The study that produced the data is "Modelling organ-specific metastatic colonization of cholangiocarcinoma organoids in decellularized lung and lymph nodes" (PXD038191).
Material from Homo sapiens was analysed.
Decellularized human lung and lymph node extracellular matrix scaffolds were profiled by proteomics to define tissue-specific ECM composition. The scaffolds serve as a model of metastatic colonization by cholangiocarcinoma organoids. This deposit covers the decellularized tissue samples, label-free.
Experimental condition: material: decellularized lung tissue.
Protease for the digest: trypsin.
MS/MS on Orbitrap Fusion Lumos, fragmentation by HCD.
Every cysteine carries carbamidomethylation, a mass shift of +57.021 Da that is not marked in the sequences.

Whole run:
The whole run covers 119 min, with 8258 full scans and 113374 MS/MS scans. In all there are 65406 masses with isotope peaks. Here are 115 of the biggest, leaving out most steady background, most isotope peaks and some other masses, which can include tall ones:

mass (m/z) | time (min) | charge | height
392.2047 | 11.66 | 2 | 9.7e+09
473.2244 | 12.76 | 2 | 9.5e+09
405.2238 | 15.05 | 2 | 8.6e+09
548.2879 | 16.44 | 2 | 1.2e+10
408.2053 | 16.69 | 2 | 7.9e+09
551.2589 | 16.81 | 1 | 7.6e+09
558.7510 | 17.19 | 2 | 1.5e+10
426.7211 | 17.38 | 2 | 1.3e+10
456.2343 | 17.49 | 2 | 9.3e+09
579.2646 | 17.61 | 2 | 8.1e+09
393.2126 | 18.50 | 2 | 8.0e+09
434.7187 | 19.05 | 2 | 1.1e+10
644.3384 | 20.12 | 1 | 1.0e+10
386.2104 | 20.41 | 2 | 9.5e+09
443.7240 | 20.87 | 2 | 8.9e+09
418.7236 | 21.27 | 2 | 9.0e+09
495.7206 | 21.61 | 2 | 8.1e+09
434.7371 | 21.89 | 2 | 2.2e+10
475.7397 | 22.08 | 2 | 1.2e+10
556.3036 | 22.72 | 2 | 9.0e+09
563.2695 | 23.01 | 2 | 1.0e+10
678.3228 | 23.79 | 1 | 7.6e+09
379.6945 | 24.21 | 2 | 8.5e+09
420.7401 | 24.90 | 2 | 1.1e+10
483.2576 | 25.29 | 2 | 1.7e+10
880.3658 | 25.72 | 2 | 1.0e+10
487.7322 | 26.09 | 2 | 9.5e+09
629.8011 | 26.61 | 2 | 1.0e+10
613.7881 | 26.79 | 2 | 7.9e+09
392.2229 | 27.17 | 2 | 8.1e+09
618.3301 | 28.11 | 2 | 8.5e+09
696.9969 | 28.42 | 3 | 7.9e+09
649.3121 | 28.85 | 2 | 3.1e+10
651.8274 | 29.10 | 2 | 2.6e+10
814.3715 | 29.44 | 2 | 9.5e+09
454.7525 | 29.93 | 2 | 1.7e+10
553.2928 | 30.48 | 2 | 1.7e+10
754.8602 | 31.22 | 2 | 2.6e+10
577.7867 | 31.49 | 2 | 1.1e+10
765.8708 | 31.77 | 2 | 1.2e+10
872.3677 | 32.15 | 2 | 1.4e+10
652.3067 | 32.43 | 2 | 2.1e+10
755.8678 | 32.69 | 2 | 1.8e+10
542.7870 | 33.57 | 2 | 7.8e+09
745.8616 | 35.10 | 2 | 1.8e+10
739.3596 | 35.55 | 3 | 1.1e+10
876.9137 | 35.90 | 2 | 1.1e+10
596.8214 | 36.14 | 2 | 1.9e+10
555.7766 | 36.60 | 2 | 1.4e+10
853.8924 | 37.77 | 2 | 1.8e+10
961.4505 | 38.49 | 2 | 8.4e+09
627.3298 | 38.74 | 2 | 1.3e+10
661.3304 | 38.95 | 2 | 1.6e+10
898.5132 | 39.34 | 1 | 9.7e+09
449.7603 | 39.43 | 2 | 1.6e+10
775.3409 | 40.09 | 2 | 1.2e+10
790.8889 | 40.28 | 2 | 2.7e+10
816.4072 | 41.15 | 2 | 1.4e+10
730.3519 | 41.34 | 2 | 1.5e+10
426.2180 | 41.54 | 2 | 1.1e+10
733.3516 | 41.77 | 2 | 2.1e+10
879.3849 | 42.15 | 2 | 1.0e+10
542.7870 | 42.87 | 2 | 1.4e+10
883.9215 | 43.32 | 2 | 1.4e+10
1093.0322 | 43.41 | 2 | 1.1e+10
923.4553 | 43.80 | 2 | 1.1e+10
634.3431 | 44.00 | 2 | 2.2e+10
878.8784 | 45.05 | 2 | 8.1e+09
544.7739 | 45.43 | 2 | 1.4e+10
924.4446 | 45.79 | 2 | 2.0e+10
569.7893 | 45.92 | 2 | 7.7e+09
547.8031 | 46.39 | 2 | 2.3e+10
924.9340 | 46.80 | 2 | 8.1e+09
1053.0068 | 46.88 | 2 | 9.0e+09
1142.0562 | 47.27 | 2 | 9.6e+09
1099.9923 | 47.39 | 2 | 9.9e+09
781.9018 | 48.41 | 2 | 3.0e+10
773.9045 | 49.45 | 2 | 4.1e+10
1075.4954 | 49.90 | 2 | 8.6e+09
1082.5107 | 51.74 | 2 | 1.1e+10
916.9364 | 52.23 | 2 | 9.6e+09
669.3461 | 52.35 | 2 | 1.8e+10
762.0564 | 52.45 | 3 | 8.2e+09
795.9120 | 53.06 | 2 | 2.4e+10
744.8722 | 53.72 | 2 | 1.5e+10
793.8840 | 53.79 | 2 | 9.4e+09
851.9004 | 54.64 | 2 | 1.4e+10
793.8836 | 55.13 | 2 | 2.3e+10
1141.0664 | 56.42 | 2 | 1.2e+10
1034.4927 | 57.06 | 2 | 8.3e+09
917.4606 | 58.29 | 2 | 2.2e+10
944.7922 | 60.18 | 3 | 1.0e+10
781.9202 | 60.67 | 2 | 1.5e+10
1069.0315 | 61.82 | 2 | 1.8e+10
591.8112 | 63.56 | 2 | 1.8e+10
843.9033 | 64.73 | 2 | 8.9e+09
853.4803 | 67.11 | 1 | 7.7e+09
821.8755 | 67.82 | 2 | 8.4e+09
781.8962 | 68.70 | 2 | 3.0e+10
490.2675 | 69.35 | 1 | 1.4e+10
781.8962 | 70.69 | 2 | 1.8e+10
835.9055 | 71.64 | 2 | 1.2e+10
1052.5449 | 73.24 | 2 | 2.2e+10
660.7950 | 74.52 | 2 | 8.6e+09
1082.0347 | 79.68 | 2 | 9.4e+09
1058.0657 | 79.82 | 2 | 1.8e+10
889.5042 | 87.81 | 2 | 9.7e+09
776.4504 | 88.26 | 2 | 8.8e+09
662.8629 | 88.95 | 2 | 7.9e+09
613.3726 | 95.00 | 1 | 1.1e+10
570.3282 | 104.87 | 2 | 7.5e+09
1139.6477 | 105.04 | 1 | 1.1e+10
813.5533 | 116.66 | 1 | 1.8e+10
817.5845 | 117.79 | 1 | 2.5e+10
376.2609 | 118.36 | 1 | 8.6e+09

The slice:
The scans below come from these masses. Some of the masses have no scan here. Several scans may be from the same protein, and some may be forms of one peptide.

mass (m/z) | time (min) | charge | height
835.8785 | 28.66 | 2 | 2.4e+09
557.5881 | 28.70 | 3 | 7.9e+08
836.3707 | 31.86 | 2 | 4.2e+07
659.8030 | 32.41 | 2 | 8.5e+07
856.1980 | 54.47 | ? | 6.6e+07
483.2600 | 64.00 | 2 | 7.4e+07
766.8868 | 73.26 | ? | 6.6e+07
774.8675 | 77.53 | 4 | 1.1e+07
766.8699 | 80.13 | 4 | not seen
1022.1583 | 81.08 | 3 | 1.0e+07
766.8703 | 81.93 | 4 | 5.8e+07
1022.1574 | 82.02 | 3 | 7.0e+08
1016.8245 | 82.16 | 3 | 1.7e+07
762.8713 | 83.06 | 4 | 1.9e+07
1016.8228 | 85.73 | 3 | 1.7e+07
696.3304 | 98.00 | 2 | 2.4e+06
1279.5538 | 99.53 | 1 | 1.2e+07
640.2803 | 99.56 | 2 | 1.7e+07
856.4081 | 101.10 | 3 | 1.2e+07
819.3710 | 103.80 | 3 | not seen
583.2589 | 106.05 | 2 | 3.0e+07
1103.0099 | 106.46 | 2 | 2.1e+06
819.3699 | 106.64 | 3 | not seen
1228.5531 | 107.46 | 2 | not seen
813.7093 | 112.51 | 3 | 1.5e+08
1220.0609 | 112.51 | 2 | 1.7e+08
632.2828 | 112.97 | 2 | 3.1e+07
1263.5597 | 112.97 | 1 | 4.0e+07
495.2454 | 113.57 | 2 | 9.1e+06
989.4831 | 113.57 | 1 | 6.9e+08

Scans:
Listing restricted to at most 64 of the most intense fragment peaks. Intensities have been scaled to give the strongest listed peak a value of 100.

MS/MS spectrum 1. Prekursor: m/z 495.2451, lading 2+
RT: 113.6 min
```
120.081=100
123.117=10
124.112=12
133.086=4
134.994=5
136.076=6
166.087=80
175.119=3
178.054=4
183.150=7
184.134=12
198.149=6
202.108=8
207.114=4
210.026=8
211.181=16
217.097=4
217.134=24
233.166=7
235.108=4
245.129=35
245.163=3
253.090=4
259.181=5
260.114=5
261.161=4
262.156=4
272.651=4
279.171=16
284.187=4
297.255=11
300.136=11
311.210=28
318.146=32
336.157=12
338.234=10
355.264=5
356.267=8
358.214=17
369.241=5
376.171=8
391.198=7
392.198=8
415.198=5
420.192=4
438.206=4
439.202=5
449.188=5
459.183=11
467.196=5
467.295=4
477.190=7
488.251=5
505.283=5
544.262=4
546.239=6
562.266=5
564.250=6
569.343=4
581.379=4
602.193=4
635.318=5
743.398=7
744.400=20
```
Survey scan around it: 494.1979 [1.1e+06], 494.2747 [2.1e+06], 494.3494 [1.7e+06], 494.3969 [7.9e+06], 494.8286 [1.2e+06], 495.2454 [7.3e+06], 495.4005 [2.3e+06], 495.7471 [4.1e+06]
Call: FSTMPFLF
Confidence: 99%
Source protein: Collagen alpha-1(IV) chain (COL4A1, P02462)
Ions assigned: [(120.08, "F immonium"), (166.09, "y1"), (318.15, "b3-H2O"), (358.21, "internal-PFL"), (279.17, "y2"), (336.16, "b3"), (376.17, "internal-MPF"), (546.24, "b5-H2O"), (564.25, "b5"), (505.28, "y4-H2O"), (449.19, "b4-H2O"), (467.20, "b4"), (439.20, "a4"), (217.10, "b2-H2O"), (261.16, "y2-H2O"), (207.11, "a2"), (235.11, "b2")]

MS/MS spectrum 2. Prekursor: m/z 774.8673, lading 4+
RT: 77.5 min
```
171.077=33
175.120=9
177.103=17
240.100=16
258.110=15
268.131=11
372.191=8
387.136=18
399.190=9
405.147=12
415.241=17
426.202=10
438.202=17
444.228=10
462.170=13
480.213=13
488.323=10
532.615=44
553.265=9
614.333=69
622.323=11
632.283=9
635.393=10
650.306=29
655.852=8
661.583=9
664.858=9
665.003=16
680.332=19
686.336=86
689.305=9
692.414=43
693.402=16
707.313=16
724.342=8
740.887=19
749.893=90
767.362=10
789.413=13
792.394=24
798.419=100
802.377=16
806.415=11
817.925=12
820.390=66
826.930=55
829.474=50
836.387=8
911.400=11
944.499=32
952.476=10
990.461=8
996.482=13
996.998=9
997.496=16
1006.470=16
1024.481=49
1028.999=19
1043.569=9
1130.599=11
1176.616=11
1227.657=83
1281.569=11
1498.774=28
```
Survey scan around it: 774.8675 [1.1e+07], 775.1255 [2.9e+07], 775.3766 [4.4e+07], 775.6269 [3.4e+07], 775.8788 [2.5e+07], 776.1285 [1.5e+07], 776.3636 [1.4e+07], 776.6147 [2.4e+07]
Call: GFP(+15.99)GPP(+15.99)GP(+15.99)DGLP(+15.99)GSM(+15.99)GPP(+15.99)GTPSVDHGFLVTR
Confidence: 35%
Source protein: Collagen alpha-1(IV) chain (COL4A1, P02462), if the peptide is right
Ions assigned: [(798.42, "y15^2+"), (749.89, "y14^2+"), (686.34, "y20^3+"), (1227.66, "y11"), (614.33, "y11^2+"), (826.93, "y16^2+"), (829.47, "y7"), (532.62, "y15^3+"), (692.41, "y6"), (171.08, "internal-P(+15.99)G"), (944.50, "y8"), (1498.77, "y14"), (1029.00, "y20^2+"), (740.89, "y14-H2O^2+"), (438.20, "internal-P(+15.99)GPP(+15.99)G"), (177.10, "a2"), (415.24, "y7^2+"), (997.50, "y20-CH4SO^2+ isotope"), (240.10, "internal-P(+15.99)GS-H2O"), (258.11, "internal-P(+15.99)GS"), (789.41, "y15-H2O^2+"), (462.17, "internal-P(+15.99)GSM(+15.99)G"), (817.93, "y16-H2O^2+"), (405.15, "internal-P(+15.99)GSM(+15.99)"), (268.13, "internal-P(+15.99)GP"), (1130.60, "y10"), (635.39, "y5"), (488.32, "y4"), (664.86, "y12^2+"), (175.12, "y1"), (553.27, "internal-PP(+15.99)GTPS"), (399.19, "internal-P(+15.99)DGL"), (1043.57, "y9"), (997.00, "y20-CH4SO^2+"), (655.85, "y12-H2O^2+")]

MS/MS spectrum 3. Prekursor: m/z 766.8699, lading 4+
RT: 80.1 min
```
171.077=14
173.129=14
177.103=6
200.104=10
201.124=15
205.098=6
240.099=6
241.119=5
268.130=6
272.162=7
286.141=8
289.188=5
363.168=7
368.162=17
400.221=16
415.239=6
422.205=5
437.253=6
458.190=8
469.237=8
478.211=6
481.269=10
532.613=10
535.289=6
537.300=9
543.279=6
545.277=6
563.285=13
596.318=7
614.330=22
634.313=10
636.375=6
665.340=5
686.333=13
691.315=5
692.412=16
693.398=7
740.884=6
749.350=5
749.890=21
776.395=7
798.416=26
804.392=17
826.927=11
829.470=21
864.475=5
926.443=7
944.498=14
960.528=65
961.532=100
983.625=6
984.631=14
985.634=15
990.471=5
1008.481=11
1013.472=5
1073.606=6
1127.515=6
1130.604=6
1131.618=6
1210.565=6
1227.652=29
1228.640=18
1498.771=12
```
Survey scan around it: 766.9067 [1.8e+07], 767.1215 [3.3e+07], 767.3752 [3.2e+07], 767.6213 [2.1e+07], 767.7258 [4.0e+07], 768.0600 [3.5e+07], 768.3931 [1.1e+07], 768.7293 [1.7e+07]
Call: GFP(+15.99)GPPGPDGLP(+15.99)GSM(+15.99)GPP(+15.99)GTPSVDHGFLVTR
Confidence: 15%
Also possible: GFPGPP(+15.99)GPDGLP(+15.99)GSM(+15.99)GPP(+15.99)GTPSVDHGFLVTR, probability 15%
Too few site-determining ions to place the modification firmly.
Source protein: Collagen alpha-1(IV) chain (COL4A1, P02462), if the peptide is right
Ions assigned (top candidate): [(1227.65, "y11"), (798.42, "y15^2+"), (614.33, "y11^2+"), (829.47, "y7"), (749.89, "y14^2+"), (692.41, "y6"), (944.50, "y8"), (686.33, "y20^3+"), (1498.77, "y14"), (826.93, "y16^2+"), (1008.48, "b11"), (532.61, "y15^3+"), (286.14, "internal-DGL"), (1131.62, "y10 isotope"), (205.10, "b2"), (415.24, "y7^2+"), (1130.60, "y10"), (740.88, "y14-H2O^2+"), (177.10, "a2"), (268.13, "internal-P(+15.99)GP"), (422.21, "internal-P(+15.99)GPPG"), (990.47, "b11-H2O")]

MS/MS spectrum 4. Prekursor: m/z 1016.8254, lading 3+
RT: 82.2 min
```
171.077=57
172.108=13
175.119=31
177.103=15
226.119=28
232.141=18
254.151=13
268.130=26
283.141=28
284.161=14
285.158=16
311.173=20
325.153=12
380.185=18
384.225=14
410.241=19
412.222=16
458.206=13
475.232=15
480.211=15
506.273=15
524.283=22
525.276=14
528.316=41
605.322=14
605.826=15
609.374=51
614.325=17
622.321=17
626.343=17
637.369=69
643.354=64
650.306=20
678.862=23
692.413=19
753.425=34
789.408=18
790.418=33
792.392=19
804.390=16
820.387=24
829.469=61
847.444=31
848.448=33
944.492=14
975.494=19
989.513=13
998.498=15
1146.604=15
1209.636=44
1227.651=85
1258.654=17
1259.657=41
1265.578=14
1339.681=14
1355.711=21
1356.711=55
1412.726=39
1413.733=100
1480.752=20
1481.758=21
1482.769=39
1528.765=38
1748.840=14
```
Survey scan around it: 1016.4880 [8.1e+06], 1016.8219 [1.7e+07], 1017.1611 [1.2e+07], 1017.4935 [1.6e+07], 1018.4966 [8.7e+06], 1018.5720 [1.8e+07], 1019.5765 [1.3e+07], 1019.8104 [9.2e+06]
Call: unknown

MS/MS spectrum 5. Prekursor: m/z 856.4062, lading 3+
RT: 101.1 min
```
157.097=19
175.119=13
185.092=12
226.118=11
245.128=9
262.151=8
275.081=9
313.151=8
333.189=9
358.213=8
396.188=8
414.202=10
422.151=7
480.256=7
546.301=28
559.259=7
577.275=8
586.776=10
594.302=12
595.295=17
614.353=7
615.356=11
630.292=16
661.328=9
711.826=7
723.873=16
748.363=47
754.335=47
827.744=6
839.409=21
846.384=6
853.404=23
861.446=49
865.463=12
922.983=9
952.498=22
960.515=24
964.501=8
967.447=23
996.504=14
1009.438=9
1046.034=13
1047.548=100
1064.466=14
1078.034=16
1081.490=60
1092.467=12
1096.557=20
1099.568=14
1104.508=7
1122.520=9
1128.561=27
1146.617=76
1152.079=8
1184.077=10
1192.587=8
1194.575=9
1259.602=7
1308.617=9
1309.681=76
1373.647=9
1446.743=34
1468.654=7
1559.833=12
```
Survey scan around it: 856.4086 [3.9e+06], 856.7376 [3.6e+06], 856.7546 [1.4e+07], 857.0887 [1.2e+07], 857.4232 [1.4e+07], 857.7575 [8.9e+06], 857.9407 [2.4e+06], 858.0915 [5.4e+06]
Call: KFSTMPFLFCNINNVCNFASR
Confidence: 99%
Source protein: Collagen alpha-1(IV) chain (COL4A1, P02462)
Ions assigned: [(1081.49, "y9"), (754.34, "y6"), (967.45, "y8"), (853.40, "y7"), (952.50, "b8"), (839.41, "b7"), (595.30, "b5"), (1099.57, "b9"), (1064.47, "y9-NH3"), (175.12, "y1"), (594.30, "y5"), (1308.62, "y11"), (333.19, "y3"), (1373.65, "b11"), (245.13, "y2-NH3"), (1194.58, "y10"), (577.28, "b5-H2O"), (262.15, "y2"), (358.21, "internal-PFL"), (1468.65, "y12"), (1259.60, "b10"), (422.15, "internal-FCN"), (480.26, "y4")]
Likely also present: SPQTYM(+15.99)DGLLHYVSVISDNSGLR [z=3] - b2 185.09, b3 313.15, b4 414.20, y5 546.30, y6 661.33, y7 748.36, y8 861.45, y9 960.52, b9 1009.44, y10 1047.55, b10 1122.52, y11 1146.62, y12 1309.68, y13 1446.74, y14 1559.83

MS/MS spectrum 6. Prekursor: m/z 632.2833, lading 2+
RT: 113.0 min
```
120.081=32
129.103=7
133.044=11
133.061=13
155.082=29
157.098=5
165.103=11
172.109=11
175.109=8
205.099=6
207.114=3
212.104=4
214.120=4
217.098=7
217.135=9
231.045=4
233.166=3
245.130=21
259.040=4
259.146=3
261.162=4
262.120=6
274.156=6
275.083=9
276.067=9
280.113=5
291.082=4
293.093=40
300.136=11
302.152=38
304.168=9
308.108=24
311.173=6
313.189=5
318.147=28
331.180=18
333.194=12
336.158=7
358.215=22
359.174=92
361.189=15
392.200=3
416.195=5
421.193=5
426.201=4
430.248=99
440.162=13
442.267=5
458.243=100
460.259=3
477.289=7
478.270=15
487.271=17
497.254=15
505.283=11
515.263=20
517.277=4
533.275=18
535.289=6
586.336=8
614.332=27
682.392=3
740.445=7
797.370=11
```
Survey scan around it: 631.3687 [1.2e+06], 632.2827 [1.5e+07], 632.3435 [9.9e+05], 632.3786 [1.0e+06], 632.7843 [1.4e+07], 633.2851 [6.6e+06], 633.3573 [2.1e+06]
Call: FSTMPFLFCN
Confidence: 99%
Source protein: Collagen alpha-1(IV) chain (COL4A1, P02462)
Ions assigned: [(293.09, "y2"), (120.08, "F immonium"), (318.15, "b3-H2O"), (133.06, "y1"), (440.16, "y3"), (133.04, "C(cam) immonium"), (797.37, "y6"), (275.08, "y2-H2O"), (276.07, "y2-NH3"), (336.16, "b3"), (217.10, "b2-H2O"), (207.11, "a2")]

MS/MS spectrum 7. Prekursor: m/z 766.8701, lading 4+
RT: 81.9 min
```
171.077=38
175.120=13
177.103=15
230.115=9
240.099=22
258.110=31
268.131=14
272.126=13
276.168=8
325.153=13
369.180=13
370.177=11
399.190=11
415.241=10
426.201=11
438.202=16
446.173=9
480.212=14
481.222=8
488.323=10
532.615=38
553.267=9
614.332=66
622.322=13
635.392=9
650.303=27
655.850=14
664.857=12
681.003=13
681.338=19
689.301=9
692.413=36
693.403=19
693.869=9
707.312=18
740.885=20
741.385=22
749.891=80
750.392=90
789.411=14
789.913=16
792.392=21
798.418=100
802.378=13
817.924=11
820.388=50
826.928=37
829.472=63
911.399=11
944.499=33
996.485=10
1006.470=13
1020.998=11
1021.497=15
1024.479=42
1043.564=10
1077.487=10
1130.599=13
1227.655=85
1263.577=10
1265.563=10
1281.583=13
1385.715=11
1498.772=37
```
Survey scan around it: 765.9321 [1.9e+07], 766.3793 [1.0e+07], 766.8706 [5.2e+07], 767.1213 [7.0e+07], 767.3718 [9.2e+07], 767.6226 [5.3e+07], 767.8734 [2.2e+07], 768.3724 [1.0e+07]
Call: GFP(+15.99)GPP(+15.99)GPDGLP(+15.99)GSMGPP(+15.99)GTPSVDHGFLVTR
Confidence: 55%
Source protein: Collagen alpha-1(IV) chain (COL4A1, P02462), if the peptide is right
Ions assigned: [(798.42, "y15^2+"), (750.39, "y14^2+ isotope"), (1227.66, "y11"), (749.89, "y14^2+"), (614.33, "y11^2+"), (829.47, "y7"), (1024.48, "b11"), (532.62, "y15^3+"), (171.08, "internal-P(+15.99)G"), (826.93, "y16^2+"), (1498.77, "y14"), (692.41, "y6"), (944.50, "y8"), (258.11, "internal-P(+15.99)GS"), (741.39, "y14-H2O^2+ isotope"), (240.10, "internal-P(+15.99)GS-H2O"), (740.89, "y14-H2O^2+"), (681.34, "y20^3+ isotope"), (438.20, "internal-P(+15.99)GPP(+15.99)G"), (789.91, "y15-H2O^2+ isotope"), (177.10, "a2"), (1021.50, "y20^2+ isotope"), (268.13, "internal-P(+15.99)GP"), (480.21, "internal-PP(+15.99)GPD"), (789.41, "y15-H2O^2+"), (655.85, "y12-H2O^2+"), (272.13, "internal-P(+15.99)GT"), (369.18, "internal-PP(+15.99)GT"), (175.12, "y1"), (325.15, "internal-GPP(+15.99)G"), (681.00, "y20^3+"), (1006.47, "b11-H2O"), (1130.60, "y10"), (1281.58, "b14"), (664.86, "y12^2+"), (399.19, "internal-DGLP(+15.99)"), (911.40, "b10"), (817.92, "y16-H2O^2+"), (1021.00, "y20^2+"), (1385.72, "y13"), (488.32, "y4"), (1043.56, "y9"), (1263.58, "b14-H2O"), (415.24, "y7^2+"), (996.49, "a11"), (446.17, "internal-P(+15.99)GSMG"), (635.39, "y5"), (553.27, "internal-P(+15.99)GPDGL"), (276.17, "y2")]

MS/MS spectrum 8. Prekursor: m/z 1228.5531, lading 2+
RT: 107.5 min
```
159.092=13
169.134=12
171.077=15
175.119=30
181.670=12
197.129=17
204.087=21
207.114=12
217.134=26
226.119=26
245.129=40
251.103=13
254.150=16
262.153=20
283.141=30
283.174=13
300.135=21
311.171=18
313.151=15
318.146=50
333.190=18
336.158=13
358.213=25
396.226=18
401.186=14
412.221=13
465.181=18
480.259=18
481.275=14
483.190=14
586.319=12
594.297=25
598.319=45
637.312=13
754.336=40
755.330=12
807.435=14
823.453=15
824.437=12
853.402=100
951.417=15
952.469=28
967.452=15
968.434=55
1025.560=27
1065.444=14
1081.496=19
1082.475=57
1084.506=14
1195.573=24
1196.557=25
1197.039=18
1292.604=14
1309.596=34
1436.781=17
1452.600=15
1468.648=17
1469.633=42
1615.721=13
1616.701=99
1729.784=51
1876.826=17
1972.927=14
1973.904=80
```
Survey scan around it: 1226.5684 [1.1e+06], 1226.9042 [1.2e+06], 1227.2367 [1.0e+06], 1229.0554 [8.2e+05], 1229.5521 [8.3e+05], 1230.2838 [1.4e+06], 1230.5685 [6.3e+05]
Against scan 5, this peptide measures about 111.11 Da lighter. Recurring here: that scan's y1, y2, y3, y4, y5, y6 and y7.
Call: FSTM(+15.99)PFLFCNINN(+0.98)VCNFASR
Confidence: 85%
Also possible: FSTM(+15.99)PFLFCNIN(+0.98)NVCNFASR, probability 10%
Too few site-determining ions to place the modification firmly.
Source protein: Collagen alpha-1(IV) chain (COL4A1, P02462)
Ions assigned (top candidate): [(853.40, "y7"), (1616.70, "y13"), (1973.90, "y16"), (1082.48, "y9"), (968.43, "y8"), (1729.78, "y14"), (318.15, "b3-H2O"), (1469.63, "y12"), (754.34, "y6"), (245.13, "y2-NH3"), (1309.60, "y11"), (175.12, "y1"), (358.21, "internal-PFL"), (594.30, "y5"), (1196.56, "precursor-CH4SO^2+"), (1195.57, "y10"), (262.15, "y2"), (480.26, "y4"), (333.19, "y3"), (465.18, "b4-H2O"), (1876.83, "y15"), (951.42, "y8-NH3"), (1452.60, "y12-NH3"), (483.19, "b4"), (1065.44, "y9-NH3"), (336.16, "b3"), (207.11, "a2")]

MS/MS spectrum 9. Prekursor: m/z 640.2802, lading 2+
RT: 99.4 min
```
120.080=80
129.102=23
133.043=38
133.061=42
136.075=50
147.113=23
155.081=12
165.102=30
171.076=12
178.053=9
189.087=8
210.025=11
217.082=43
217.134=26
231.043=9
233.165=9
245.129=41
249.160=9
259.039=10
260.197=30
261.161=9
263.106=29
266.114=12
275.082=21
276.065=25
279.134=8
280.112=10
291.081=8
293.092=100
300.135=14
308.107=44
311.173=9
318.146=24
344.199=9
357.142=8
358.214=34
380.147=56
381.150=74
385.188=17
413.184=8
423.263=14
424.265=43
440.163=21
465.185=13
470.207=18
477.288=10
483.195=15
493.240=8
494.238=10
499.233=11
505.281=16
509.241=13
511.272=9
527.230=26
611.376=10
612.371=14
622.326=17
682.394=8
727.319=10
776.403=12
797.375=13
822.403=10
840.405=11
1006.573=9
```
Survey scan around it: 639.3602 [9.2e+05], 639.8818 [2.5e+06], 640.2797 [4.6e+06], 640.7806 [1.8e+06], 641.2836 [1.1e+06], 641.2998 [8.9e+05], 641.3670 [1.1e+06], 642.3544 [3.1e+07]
Relative to scan 6, the neutral mass is about 15.99 Da heavier. Shared peaks include that scan's y1, y2, y3 and y6.
Call: FSTM(+15.99)PFLFCN
Confidence: 99%
Source protein: Collagen alpha-1(IV) chain (COL4A1, P02462)
Ions assigned: [(293.09, "y2"), (120.08, "F immonium"), (133.06, "y1"), (133.04, "C(cam) immonium"), (358.21, "internal-PFL"), (276.07, "y2-NH3"), (318.15, "b3-H2O"), (440.16, "y3"), (275.08, "y2-H2O"), (483.20, "b4"), (465.19, "b4-H2O"), (797.38, "y6"), (776.40, "b7-CH4SO"), (840.41, "b7"), (822.40, "b7-H2O"), (727.32, "b6")]

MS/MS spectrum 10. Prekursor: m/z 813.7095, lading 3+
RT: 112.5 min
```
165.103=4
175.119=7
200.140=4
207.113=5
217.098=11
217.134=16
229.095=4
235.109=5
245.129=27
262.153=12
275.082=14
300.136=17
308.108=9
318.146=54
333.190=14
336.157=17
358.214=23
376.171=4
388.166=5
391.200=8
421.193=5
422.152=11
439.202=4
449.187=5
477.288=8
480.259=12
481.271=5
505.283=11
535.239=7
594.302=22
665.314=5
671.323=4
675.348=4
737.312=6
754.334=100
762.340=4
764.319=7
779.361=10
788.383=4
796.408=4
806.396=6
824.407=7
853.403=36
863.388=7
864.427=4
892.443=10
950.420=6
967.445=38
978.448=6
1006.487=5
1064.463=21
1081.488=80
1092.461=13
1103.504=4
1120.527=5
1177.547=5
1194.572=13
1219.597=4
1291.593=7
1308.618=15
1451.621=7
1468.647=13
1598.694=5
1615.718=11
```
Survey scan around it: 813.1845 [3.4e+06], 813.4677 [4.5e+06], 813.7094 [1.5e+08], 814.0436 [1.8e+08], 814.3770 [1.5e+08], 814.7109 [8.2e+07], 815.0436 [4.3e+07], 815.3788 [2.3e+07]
Compared with scan 5, this peptide measures about 128.09 Da lighter. The peaks in common include that scan's y5, y6, y7, y8, y9, y10, y11 and y12. Shifted by that mass: scan 5's b8 to 824.41 (b7 here).
Call: FSTMPFLFCNINNVCNFASR
Confidence: 99%
Source protein: Collagen alpha-1(IV) chain (COL4A1, P02462)
Ions assigned: [(754.33, "y6"), (1081.49, "y9"), (318.15, "b3-H2O"), (967.45, "y8"), (853.40, "y7"), (245.13, "internal-PF"), (358.21, "internal-PFL"), (594.30, "y5"), (1064.46, "y9-NH3"), (336.16, "b3"), (217.13, "internal-PF-CO"), (1308.62, "y11"), (275.08, "internal-CN"), (333.19, "y3"), (1194.57, "y10"), (1468.65, "y12"), (480.26, "y4"), (262.15, "y2"), (217.10, "b2-H2O"), (422.15, "internal-FCN"), (505.28, "internal-PFLF"), (1615.72, "y13"), (779.36, "internal-PFLFCN"), (308.11, "internal-FC"), (175.12, "y1"), (1291.59, "y11-NH3"), (535.24, "internal-LFCN"), (824.41, "b7"), (1451.62, "y12-NH3"), (737.31, "y6-NH3"), (978.45, "y16-NH3^2+"), (806.40, "b7-H2O"), (950.42, "y8-NH3"), (207.11, "a2"), (1177.55, "y10-NH3"), (665.31, "internal-PFLFC"), (235.11, "b2"), (449.19, "b4-H2O"), (421.19, "internal-LFC"), (1598.69, "y13-NH3"), (388.17, "internal-CNI"), (229.10, "internal-NN"), (376.17, "internal-MPF"), (796.41, "a7")]

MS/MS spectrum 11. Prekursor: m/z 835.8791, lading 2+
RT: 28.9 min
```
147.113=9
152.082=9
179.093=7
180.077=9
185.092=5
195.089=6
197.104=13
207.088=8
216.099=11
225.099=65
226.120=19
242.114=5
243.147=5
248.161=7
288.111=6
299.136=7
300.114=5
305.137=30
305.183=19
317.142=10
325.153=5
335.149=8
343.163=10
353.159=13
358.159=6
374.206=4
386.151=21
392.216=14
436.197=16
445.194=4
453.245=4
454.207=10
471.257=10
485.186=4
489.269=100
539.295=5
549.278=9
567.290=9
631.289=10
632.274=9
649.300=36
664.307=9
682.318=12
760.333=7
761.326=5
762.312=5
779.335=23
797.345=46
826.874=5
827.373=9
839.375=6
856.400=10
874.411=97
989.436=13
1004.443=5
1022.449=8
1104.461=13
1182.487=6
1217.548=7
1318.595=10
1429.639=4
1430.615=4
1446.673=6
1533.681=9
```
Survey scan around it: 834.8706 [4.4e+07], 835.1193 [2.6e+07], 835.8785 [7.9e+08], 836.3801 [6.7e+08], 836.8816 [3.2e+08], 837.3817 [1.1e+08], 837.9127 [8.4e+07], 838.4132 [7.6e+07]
Call: HSQTIDDPQCPSGTK
Confidence: 99%
Source protein: Collagen alpha-1(IV) chain (COL4A1, P02462)
Ions assigned: [(489.27, "y5"), (874.41, "y8"), (225.10, "b2"), (797.35, "b7"), (649.30, "y6"), (779.34, "b7-H2O"), (386.15, "internal-PQC"), (226.12, "internal-PQ"), (305.18, "y3"), (436.20, "b4-H2O"), (392.22, "y4"), (1104.46, "y10"), (197.10, "a2"), (353.16, "b3"), (989.44, "y9"), (682.32, "b6"), (216.10, "internal-SQ"), (343.16, "internal-PSGT"), (856.40, "y8-H2O"), (454.21, "b4"), (471.26, "y5-H2O"), (1318.60, "y12"), (631.29, "y6-H2O"), (827.37, "precursor-NH3^2+"), (664.31, "b6-H2O"), (147.11, "y1"), (549.28, "b5-H2O"), (567.29, "b5"), (632.27, "y6-NH3"), (1533.68, "y14"), (207.09, "b2-H2O"), (335.15, "b3-H2O"), (1022.45, "b9"), (248.16, "y2"), (760.33, "y7-NH3"), (1217.55, "y11"), (1182.49, "b10"), (539.30, "a5"), (826.87, "precursor-H2O^2+"), (1004.44, "b9-H2O"), (242.11, "internal-PSG"), (185.09, "internal-PS"), (1429.64, "y13-NH3"), (445.19, "internal-TIDD"), (374.21, "y4-H2O")]

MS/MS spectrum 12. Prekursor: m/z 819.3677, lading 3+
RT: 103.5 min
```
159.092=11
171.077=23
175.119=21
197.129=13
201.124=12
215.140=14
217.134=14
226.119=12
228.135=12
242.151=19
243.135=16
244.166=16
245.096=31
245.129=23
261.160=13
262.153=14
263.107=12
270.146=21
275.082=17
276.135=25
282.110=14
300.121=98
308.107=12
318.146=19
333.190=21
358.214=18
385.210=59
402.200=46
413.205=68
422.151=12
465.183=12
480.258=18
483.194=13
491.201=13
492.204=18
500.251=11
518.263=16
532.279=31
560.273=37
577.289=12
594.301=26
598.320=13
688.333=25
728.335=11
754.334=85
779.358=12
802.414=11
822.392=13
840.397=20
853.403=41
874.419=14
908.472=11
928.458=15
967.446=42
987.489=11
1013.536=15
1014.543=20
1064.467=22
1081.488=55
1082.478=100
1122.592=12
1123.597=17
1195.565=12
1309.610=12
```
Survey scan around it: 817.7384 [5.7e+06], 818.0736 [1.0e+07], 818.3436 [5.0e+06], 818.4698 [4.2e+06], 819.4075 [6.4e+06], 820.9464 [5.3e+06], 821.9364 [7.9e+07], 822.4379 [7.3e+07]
The same neutral mass as scan 8, at another charge, but 4 min earlier. A modification may sit on another residue here, which would move the fragments between the two sites. Shared peaks include that scan's y3, y4, y5, y6, y7, y9, y10 and y11.
Call: FSTM(+15.99)PFLFCNIN(+0.98)NVCNFASR
Confidence: 70%
Also possible: FSTM(+15.99)PFLFCN(+0.98)INNVCNFASR, probability 20%
Too few site-determining ions to place the modification firmly.
Source protein: Collagen alpha-1(IV) chain (COL4A1, P02462)
Ions assigned (top candidate): [(1082.48, "y9"), (754.33, "y6"), (967.45, "y8"), (853.40, "y7"), (594.30, "y5"), (245.13, "y2-NH3"), (1064.47, "y9-H2O"), (175.12, "y1"), (333.19, "y3"), (840.40, "b7"), (318.15, "b3-H2O"), (480.26, "y4"), (358.21, "internal-PFL"), (262.15, "y2"), (483.19, "b4"), (822.39, "b7-H2O"), (1195.57, "y10"), (1309.61, "y11"), (779.36, "internal-PFLFCN"), (465.18, "b4-H2O"), (422.15, "internal-FCN")]

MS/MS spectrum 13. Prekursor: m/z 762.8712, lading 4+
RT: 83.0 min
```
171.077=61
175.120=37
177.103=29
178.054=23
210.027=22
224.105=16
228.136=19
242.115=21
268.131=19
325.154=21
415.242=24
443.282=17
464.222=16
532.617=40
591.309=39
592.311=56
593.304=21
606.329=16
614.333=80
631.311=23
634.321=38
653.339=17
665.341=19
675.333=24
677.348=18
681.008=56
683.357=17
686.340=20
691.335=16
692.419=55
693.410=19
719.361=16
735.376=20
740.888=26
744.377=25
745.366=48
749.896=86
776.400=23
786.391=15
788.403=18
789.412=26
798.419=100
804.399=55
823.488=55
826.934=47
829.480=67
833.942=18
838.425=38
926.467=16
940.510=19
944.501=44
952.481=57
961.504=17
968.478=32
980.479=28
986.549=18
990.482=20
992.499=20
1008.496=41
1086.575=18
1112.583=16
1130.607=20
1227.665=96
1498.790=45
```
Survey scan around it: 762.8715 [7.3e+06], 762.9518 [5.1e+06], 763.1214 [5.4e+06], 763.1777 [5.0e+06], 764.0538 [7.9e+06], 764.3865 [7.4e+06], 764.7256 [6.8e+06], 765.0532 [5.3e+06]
Call: GFP(+15.99)GPPGPDGLP(+15.99)GSMGPP(+15.99)GTPSVDHGFLVTR
Confidence: 15%
Also possible: GFPGPP(+15.99)GPDGLP(+15.99)GSMGPP(+15.99)GTPSVDHGFLVTR, probability 15%
Too few site-determining ions to place the modification firmly.
Source protein: Collagen alpha-1(IV) chain (COL4A1, P02462), if the peptide is right
Ions assigned (top candidate): [(798.42, "y15^2+"), (1227.67, "y11"), (749.90, "y14^2+"), (614.33, "y11^2+"), (829.48, "y7"), (171.08, "internal-P(+15.99)G"), (681.01, "y20^3+"), (692.42, "y6"), (826.93, "y16^2+"), (1498.79, "y14"), (944.50, "y8"), (1008.50, "b11"), (532.62, "y15^3+"), (175.12, "y1"), (177.10, "a2"), (740.89, "y14-H2O^2+"), (789.41, "y15-H2O^2+"), (415.24, "y7^2+"), (325.15, "internal-GPP(+15.99)G"), (1130.61, "y10"), (990.48, "b11-H2O"), (268.13, "internal-P(+15.99)GP"), (464.22, "internal-PPGPD")]

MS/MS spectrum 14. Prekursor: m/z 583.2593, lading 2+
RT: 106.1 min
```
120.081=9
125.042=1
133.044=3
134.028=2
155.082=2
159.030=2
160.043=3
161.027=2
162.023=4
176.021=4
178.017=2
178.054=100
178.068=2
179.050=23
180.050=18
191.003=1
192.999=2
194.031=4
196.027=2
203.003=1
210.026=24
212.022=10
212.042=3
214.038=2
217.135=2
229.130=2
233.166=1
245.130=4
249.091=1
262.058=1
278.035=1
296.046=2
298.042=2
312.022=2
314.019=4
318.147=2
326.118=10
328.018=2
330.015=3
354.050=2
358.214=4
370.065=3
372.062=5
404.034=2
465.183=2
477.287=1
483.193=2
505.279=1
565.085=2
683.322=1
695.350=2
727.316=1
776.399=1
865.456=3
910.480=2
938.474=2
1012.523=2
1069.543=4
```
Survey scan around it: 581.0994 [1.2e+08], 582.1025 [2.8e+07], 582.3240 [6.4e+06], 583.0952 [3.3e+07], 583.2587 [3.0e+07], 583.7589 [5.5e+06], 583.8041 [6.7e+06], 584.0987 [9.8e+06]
Relative to scan 9, the neutral mass is about 114.04 Da lighter. Recurring here: scan 9's b4 and b6. Moved by the same mass: scan 9's y2 to 179.05 (y1 here), y3 to 326.12 (y2 here), y6 to 683.32 (y5 here).
Call: FSTM(+15.99)PFLFC
Confidence: 99%
Source protein: Collagen alpha-1(IV) chain (COL4A1, P02462)
Ions assigned: [(179.05, "y1"), (326.12, "y2"), (120.08, "F immonium"), (133.04, "C(cam) immonium"), (318.15, "b3-H2O"), (483.19, "b4"), (465.18, "b4-H2O"), (683.32, "y5"), (776.40, "b7-CH4SO"), (727.32, "b6")]

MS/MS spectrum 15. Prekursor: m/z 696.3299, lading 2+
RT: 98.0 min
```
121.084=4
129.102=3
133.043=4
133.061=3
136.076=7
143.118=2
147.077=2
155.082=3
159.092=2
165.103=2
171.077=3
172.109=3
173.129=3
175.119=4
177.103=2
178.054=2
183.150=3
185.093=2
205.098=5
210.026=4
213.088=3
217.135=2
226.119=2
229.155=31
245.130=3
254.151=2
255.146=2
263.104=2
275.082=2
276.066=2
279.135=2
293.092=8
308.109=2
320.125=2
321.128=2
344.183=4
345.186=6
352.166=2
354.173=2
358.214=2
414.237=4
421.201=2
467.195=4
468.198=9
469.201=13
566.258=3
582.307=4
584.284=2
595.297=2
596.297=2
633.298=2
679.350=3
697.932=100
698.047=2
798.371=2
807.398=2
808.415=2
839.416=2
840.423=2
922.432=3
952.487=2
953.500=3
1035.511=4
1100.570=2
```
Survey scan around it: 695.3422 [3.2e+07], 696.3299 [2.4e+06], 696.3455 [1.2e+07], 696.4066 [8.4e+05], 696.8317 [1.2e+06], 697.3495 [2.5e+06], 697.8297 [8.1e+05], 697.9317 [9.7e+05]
Against scan 5, the neutral mass is about 1175.55 Da lighter. Shared peaks include that scan's b5 and b7. Moved by the same mass: that scan's y11 to 133.06 (y1 here).
Call: KFSTMPFLFCN
Confidence: 85%
Source protein: Collagen alpha-1(IV) chain (COL4A1, P02462)
Ions assigned: [(293.09, "y2"), (133.04, "C(cam) immonium"), (133.06, "y1"), (276.07, "y2-NH3"), (275.08, "y2-H2O"), (839.42, "b7"), (595.30, "b5")]

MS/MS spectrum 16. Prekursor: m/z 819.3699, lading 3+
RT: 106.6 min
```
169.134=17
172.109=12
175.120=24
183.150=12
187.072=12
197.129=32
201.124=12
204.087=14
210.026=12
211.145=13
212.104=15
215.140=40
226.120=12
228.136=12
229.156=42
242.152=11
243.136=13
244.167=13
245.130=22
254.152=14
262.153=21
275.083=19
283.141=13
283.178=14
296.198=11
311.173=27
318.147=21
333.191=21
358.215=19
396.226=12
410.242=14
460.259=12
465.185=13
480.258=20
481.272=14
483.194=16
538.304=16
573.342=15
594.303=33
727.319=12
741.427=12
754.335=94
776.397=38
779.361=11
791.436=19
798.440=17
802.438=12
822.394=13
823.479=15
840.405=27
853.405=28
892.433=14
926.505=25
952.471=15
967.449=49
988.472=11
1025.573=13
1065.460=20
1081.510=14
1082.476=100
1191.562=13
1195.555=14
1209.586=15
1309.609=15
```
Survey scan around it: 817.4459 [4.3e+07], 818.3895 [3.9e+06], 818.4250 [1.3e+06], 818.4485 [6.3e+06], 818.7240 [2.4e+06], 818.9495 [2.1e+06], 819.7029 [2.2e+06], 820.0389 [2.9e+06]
Same neutral mass as scan 8, at another charge. A modification may sit on another residue here, which would move the fragments between the two sites. The peaks in common include that scan's y3, y4, y5, y6, y7, y9, y10 and y11.
Call: FSTM(+15.99)PFLFCNIN(+0.98)NVCNFASR
Confidence: 95%
Source protein: Collagen alpha-1(IV) chain (COL4A1, P02462)
Ions assigned: [(1082.48, "y9"), (754.34, "y6"), (967.45, "y8"), (594.30, "y5"), (853.41, "y7"), (840.41, "b7"), (175.12, "y1"), (245.13, "y2-NH3"), (262.15, "y2"), (333.19, "y3"), (318.15, "b3-H2O"), (480.26, "y4"), (358.22, "internal-PFL"), (275.08, "internal-CN"), (483.19, "b4"), (1309.61, "y11"), (1195.56, "y10"), (822.39, "b7-H2O"), (465.19, "b4-H2O"), (727.32, "b6"), (228.14, "internal-NI"), (779.36, "internal-PFLFCN")]

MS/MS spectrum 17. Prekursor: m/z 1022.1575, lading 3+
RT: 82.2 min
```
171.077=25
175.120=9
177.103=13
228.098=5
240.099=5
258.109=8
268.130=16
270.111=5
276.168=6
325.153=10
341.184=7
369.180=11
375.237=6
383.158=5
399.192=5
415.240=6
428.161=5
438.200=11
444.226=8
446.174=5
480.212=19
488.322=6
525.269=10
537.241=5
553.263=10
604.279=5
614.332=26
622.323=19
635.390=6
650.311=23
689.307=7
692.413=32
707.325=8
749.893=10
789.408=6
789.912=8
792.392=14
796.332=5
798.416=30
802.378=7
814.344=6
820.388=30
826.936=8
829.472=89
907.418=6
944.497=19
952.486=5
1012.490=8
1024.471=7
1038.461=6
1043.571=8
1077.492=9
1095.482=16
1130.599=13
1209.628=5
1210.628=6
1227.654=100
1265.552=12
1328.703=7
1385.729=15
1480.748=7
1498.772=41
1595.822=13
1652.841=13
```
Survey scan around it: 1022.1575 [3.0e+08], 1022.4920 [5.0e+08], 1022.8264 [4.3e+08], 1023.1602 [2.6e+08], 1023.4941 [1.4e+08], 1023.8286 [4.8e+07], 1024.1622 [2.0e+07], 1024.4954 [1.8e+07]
Call: GFP(+15.99)GPP(+15.99)GPDGLP(+15.99)GSMGPP(+15.99)GTPSVDHGFLVTR
Confidence: 50%
Source protein: Collagen alpha-1(IV) chain (COL4A1, P02462), if the peptide is right
Ions assigned: [(1227.65, "y11"), (829.47, "y7"), (1498.77, "y14"), (692.41, "y6"), (798.42, "y15^2+"), (614.33, "y11^2+"), (171.08, "internal-P(+15.99)G"), (944.50, "y8"), (480.21, "internal-PP(+15.99)GPD"), (268.13, "internal-P(+15.99)GP"), (1385.73, "y13"), (177.10, "a2"), (1130.60, "y10"), (1652.84, "y16"), (1595.82, "y15"), (369.18, "internal-PP(+15.99)GT"), (438.20, "internal-P(+15.99)GPP(+15.99)G"), (749.89, "y14^2+"), (553.26, "internal-P(+15.99)GPDGL"), (325.15, "internal-GPP(+15.99)G"), (175.12, "y1"), (1012.49, "y20-NH3^2+"), (1043.57, "y9"), (826.94, "y16^2+"), (789.91, "y15-H2O^2+ isotope"), (258.11, "internal-P(+15.99)GS"), (1480.75, "y14-H2O"), (1024.47, "b11"), (1328.70, "y12"), (341.18, "internal-GLP(+15.99)G"), (415.24, "y7^2+"), (1210.63, "y11-NH3"), (635.39, "y5"), (375.24, "y3"), (488.32, "y4"), (276.17, "y2"), (789.41, "y15-H2O^2+"), (399.19, "internal-DGLP(+15.99)"), (240.10, "internal-P(+15.99)GS-H2O"), (383.16, "internal-P(+15.99)GPD"), (270.11, "internal-GPD"), (446.17, "internal-P(+15.99)GSMG")]

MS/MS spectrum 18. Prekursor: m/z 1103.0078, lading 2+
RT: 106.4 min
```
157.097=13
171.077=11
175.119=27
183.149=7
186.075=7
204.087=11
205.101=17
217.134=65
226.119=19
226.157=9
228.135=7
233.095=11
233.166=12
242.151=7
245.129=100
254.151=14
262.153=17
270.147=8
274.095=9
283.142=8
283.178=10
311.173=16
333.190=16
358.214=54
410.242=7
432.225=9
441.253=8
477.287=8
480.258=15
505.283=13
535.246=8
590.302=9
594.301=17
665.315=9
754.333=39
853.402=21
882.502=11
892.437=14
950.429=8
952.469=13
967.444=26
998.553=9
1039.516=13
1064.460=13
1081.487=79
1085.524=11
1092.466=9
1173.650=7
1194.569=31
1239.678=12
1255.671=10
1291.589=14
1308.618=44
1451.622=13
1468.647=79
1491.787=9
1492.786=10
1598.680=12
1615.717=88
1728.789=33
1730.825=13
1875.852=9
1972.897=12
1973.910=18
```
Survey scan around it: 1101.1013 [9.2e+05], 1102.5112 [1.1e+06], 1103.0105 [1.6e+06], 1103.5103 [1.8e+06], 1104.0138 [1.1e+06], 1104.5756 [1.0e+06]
Against scan 10, the neutral mass is about 234.11 Da lighter. The peaks in common include scan 10's y6, y7, y8, y9, y10, y11, y12 and y13. Moved by the same mass: that scan's b7 to 590.30 (b5 here).
Call: TMPFLFCNINNVCNFASR
Confidence: 99%
Source protein: Collagen alpha-1(IV) chain (COL4A1, P02462)
Ions assigned: [(245.13, "internal-PF"), (1615.72, "y13"), (1468.65, "y12"), (1081.49, "y9"), (217.13, "internal-PF-CO"), (358.21, "internal-PFL"), (1308.62, "y11"), (754.33, "y6"), (1728.79, "y14"), (1194.57, "y10"), (175.12, "y1"), (967.44, "y8"), (853.40, "y7"), (594.30, "y5"), (205.10, "a2"), (262.15, "y2"), (333.19, "y3"), (480.26, "y4"), (1291.59, "y11-NH3"), (1451.62, "y12-NH3"), (505.28, "internal-PFLF"), (1064.46, "y9-NH3"), (1598.68, "y13-NH3"), (233.10, "b2"), (1875.85, "y15"), (590.30, "b5"), (665.32, "internal-PFLFC"), (228.14, "internal-NI")]

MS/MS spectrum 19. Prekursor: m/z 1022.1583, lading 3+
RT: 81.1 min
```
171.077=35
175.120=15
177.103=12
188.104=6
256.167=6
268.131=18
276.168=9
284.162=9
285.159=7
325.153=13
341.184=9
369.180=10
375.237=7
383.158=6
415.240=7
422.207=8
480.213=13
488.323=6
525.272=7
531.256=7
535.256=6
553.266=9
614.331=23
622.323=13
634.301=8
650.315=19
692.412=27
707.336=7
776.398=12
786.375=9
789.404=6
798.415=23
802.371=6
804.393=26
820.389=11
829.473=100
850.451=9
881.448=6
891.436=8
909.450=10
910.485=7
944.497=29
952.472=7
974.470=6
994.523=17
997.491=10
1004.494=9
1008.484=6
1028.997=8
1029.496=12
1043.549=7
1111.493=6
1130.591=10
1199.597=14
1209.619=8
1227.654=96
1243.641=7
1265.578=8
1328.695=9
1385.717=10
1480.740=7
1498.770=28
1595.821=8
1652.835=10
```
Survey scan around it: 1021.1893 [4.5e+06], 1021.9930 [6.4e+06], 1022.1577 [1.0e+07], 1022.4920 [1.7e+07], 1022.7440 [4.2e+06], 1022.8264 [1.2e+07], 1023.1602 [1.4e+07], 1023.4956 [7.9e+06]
Call: GFP(+15.99)GPPGPDGLP(+15.99)GSM(+15.99)GPP(+15.99)GTPSVDHGFLVTR
Confidence: 35%
Also possible: GFPGPP(+15.99)GPDGLP(+15.99)GSM(+15.99)GPP(+15.99)GTPSVDHGFLVTR, probability 35%
Too few site-determining ions to place the modification firmly.
Source protein: Collagen alpha-1(IV) chain (COL4A1, P02462), if the peptide is right
Ions assigned (top candidate): [(829.47, "y7"), (1227.65, "y11"), (171.08, "internal-P(+15.99)G"), (944.50, "y8"), (1498.77, "y14"), (692.41, "y6"), (614.33, "y11^2+"), (798.42, "y15^2+"), (268.13, "internal-P(+15.99)GP"), (175.12, "y1"), (325.15, "internal-GPP(+15.99)G"), (1029.50, "y20^2+ isotope"), (177.10, "a2"), (1385.72, "y13"), (1130.59, "y10"), (369.18, "internal-PP(+15.99)GT"), (1652.84, "y16"), (341.18, "internal-GLP(+15.99)G"), (276.17, "y2"), (284.16, "internal-GLP(+15.99)"), (553.27, "internal-PDGLP(+15.99)G"), (1328.70, "y12"), (422.21, "internal-P(+15.99)GPPG"), (1595.82, "y15"), (1265.58, "b14"), (1029.00, "y20^2+"), (891.44, "y17-H2O^2+"), (415.24, "y7^2+"), (375.24, "y3"), (789.40, "y15-H2O^2+"), (488.32, "y4"), (1008.48, "b11")]

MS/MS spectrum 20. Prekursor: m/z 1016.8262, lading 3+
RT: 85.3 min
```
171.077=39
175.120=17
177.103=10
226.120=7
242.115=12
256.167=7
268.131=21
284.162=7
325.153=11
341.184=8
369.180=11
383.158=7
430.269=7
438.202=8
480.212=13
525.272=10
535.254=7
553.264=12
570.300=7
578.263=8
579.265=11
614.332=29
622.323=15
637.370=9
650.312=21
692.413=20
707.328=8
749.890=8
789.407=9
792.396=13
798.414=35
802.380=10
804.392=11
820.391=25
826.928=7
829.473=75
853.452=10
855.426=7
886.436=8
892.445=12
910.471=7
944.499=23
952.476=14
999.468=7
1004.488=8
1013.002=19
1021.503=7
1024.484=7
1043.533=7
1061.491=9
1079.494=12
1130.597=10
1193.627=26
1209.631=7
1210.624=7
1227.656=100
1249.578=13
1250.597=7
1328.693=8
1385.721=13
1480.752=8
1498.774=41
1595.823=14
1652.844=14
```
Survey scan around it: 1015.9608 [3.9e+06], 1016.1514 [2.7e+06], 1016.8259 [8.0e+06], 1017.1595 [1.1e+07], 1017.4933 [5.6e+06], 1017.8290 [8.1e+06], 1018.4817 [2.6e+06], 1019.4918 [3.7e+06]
Call: GFP(+15.99)GPP(+15.99)GPDGLPGSMGPP(+15.99)GTPSVDHGFLVTR
Confidence: 30%
Source protein: Collagen alpha-1(IV) chain (COL4A1, P02462), if the peptide is right
Ions assigned: [(1227.66, "y11"), (829.47, "y7"), (1498.77, "y14"), (171.08, "internal-P(+15.99)G"), (798.41, "y15^2+"), (614.33, "y11^2+"), (944.50, "y8"), (268.13, "internal-P(+15.99)GP"), (692.41, "y6"), (1013.00, "y20^2+"), (175.12, "y1"), (1652.84, "y16"), (1595.82, "y15"), (480.21, "internal-PP(+15.99)GPD"), (1385.72, "y13"), (242.12, "internal-PGS"), (892.45, "y17^2+"), (553.26, "internal-P(+15.99)GPDGL"), (369.18, "internal-PP(+15.99)GT"), (325.15, "internal-GPP(+15.99)G"), (177.10, "a2"), (1130.60, "y10"), (789.41, "y15-H2O^2+"), (749.89, "y14^2+"), (1004.49, "y20-NH3^2+"), (1328.69, "y12"), (438.20, "internal-P(+15.99)GPP(+15.99)G"), (1480.75, "y14-H2O"), (826.93, "y16^2+"), (284.16, "internal-PSV"), (1210.62, "y11-NH3"), (1024.48, "b11"), (383.16, "internal-P(+15.99)GPD"), (535.25, "internal-P(+15.99)GPP(+15.99)GP"), (1209.63, "y11-H2O")]

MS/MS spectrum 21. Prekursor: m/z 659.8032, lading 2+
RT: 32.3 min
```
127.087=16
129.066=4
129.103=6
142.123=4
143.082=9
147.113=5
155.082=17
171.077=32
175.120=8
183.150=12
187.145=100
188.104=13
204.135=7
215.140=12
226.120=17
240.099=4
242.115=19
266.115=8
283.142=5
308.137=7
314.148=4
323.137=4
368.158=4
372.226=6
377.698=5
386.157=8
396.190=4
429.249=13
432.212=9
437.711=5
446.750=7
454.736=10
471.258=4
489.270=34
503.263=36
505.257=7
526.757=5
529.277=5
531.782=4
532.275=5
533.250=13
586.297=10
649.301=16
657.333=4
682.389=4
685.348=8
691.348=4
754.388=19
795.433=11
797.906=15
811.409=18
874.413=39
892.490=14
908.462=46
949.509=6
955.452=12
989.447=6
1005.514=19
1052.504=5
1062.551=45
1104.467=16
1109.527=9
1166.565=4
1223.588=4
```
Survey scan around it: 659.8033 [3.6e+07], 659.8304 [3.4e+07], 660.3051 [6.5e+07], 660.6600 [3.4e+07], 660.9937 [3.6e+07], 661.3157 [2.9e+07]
Relative to scan 11, this peptide measures about 352.15 Da lighter. Shared peaks include scan 11's y1, y5, y6, y8, y9 and y10. Shifted by that mass: that scan's b5 to 215.14 (b2 here).
Call: TIDDPQCPSGTK
Confidence: 99%
Source protein: Collagen alpha-1(IV) chain (COL4A1, P02462)
Ions assigned: [(187.15, "a2"), (874.41, "y8"), (489.27, "y5"), (242.12, "internal-PSG"), (649.30, "y6"), (1104.47, "y10"), (215.14, "b2"), (989.45, "y9"), (129.10, "y1-H2O"), (147.11, "y1"), (437.71, "y8^2+"), (471.26, "y5-H2O")]

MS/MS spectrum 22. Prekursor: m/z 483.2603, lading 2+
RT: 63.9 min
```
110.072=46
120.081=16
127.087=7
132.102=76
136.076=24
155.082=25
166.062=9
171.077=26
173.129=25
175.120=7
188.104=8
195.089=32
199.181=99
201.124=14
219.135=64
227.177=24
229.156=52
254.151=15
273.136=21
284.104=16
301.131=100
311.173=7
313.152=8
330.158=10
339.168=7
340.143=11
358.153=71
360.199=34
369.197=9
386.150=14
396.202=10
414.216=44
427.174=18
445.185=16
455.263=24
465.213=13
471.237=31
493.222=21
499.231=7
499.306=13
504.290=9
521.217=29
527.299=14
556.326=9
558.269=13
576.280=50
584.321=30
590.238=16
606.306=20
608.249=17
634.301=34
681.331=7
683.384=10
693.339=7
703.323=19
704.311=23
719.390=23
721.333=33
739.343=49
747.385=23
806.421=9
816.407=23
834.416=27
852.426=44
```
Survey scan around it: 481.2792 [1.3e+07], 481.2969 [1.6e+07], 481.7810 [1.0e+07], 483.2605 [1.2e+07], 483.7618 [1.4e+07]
Call: ILYHGYSL
Confidence: 99%
Source protein: Collagen alpha-1(IV) chain (COL4A1, P02462)
Ions assigned: [(301.13, "internal-YH"), (199.18, "a2"), (132.10, "y1"), (358.15, "internal-YHG"), (219.14, "y2"), (576.28, "y5"), (739.34, "y6"), (110.07, "H immonium"), (852.43, "y7"), (414.22, "internal-LYH"), (721.33, "y6-H2O"), (195.09, "internal-HG"), (471.24, "internal-LYHG"), (584.32, "b5"), (521.22, "internal-YHGY"), (834.42, "b7"), (136.08, "Y immonium"), (227.18, "b2"), (747.39, "b6"), (816.41, "b7-H2O"), (719.39, "a6"), (273.14, "internal-YH-CO"), (445.19, "internal-HGYS"), (201.12, "y2-H2O"), (527.30, "b4"), (499.31, "a4"), (558.27, "y5-H2O"), (556.33, "a5"), (806.42, "a7")]

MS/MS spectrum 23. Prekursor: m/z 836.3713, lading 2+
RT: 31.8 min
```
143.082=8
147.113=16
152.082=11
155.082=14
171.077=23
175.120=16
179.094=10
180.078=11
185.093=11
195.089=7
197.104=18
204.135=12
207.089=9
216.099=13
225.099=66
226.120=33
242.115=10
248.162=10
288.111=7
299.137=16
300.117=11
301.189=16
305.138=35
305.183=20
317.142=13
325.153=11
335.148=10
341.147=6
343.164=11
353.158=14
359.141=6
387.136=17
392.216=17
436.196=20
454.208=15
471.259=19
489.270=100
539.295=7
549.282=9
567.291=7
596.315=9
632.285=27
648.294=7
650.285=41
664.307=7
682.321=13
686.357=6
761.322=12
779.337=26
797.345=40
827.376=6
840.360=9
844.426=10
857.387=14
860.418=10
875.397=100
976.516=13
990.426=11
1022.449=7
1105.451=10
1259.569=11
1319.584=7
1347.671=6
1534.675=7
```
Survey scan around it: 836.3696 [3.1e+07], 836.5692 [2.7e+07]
Against scan 11, this peptide measures about 0.98 Da heavier. Recurring here: scan 11's b5, b6, b7, y1, y2, y3, y4 and y5. Moved by the same mass: that scan's y8 to 875.40, y9 to 990.43, y10 to 1105.45, y12 to 1319.58, y14 to 1534.68.
Call: HSQTIDDPQ(+0.98)CPSGTK
Confidence: 98%
Source protein: Collagen alpha-1(IV) chain (COL4A1, P02462)
Ions assigned: [(489.27, "y5"), (875.40, "y8"), (225.10, "b2"), (797.35, "b7"), (779.34, "b7-H2O"), (436.20, "b4-H2O"), (305.18, "y3"), (471.26, "y5-H2O"), (197.10, "a2"), (392.22, "y4"), (387.14, "internal-PQ(+0.98)C"), (147.11, "y1"), (454.21, "b4"), (857.39, "y8-H2O"), (353.16, "b3"), (216.10, "internal-SQ"), (682.32, "b6"), (761.32, "y7-NH3"), (990.43, "y9"), (185.09, "internal-PS"), (343.16, "internal-PSGT"), (1105.45, "y10"), (335.15, "b3-H2O"), (242.12, "internal-PSG"), (248.16, "y2"), (549.28, "b5-H2O"), (207.09, "b2-H2O"), (539.30, "a5"), (1319.58, "y12"), (664.31, "b6-H2O"), (1534.68, "y14"), (567.29, "b5")]

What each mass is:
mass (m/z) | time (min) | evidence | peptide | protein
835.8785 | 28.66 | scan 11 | HSQTIDDPQCPSGTK | COL4A1
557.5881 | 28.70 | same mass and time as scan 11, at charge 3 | HSQTIDDPQCPSGTK | COL4A1
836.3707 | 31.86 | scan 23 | HSQTIDDPQ(+0.98)CPSGTK | COL4A1
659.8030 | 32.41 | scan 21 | TIDDPQCPSGTK | COL4A1
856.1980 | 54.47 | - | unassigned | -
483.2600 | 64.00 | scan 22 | ILYHGYSL | COL4A1
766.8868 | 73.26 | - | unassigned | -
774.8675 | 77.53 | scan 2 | GFP(+15.99)GPP(+15.99)GP(+15.99)DGLP(+15.99)GSM(+15.99)GPP(+15.99)GTPSVDHGFLVTR (only a guess) | COL4A1, if the peptide is right
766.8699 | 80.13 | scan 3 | GFP(+15.99)GPPGPDGLP(+15.99)GSM(+15.99)GPP(+15.99)GTPSVDHGFLVTR (only a guess) | COL4A1, if the peptide is right
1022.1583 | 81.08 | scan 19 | GFP(+15.99)GPPGPDGLP(+15.99)GSM(+15.99)GPP(+15.99)GTPSVDHGFLVTR (only a guess) | COL4A1, if the peptide is right
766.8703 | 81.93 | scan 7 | GFP(+15.99)GPP(+15.99)GPDGLP(+15.99)GSMGPP(+15.99)GTPSVDHGFLVTR (uncertain) | COL4A1, if the peptide is right
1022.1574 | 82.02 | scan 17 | GFP(+15.99)GPP(+15.99)GPDGLP(+15.99)GSMGPP(+15.99)GTPSVDHGFLVTR (only a guess) | COL4A1, if the peptide is right
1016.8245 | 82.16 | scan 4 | unassigned | -
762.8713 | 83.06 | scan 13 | GFP(+15.99)GPPGPDGLP(+15.99)GSMGPP(+15.99)GTPSVDHGFLVTR (only a guess) | COL4A1, if the peptide is right
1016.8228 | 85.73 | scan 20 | GFP(+15.99)GPP(+15.99)GPDGLPGSMGPP(+15.99)GTPSVDHGFLVTR (only a guess) | COL4A1, if the peptide is right
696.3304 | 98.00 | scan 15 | KFSTMPFLFCN | COL4A1
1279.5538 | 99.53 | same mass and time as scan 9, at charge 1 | FSTM(+15.99)PFLFCN | COL4A1
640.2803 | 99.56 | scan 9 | FSTM(+15.99)PFLFCN | COL4A1
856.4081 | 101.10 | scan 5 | KFSTMPFLFCNINNVCNFASR | COL4A1
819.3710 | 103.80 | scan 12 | FSTM(+15.99)PFLFCNIN(+0.98)NVCNFASR (site uncertain) | COL4A1
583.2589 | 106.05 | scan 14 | FSTM(+15.99)PFLFC | COL4A1
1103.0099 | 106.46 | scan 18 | TMPFLFCNINNVCNFASR | COL4A1
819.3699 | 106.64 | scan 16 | FSTM(+15.99)PFLFCNIN(+0.98)NVCNFASR | COL4A1
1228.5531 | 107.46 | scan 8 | FSTM(+15.99)PFLFCNINN(+0.98)VCNFASR (site uncertain) | COL4A1
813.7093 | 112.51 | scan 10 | FSTMPFLFCNINNVCNFASR | COL4A1
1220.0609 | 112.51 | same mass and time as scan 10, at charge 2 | FSTMPFLFCNINNVCNFASR | COL4A1
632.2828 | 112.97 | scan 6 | FSTMPFLFCN | COL4A1
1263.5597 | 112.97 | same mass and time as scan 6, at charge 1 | FSTMPFLFCN | COL4A1
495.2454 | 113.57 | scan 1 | FSTMPFLF | COL4A1
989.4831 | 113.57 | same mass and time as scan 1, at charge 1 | FSTMPFLF | COL4A1

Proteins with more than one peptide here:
- Scans 1, 5, 6, 8, 9, 10, 11, 12, 14, 15, 16, 18, 21, 22 and 23: 10 peptides of Collagen alpha-1(IV) chain (COL4A1, P02462). These scans cover residues 1451-1473 and 1496-1516 of its 1669 residues. Scans 2, 3, 7, 13, 17, 19 and 20 may belong here too.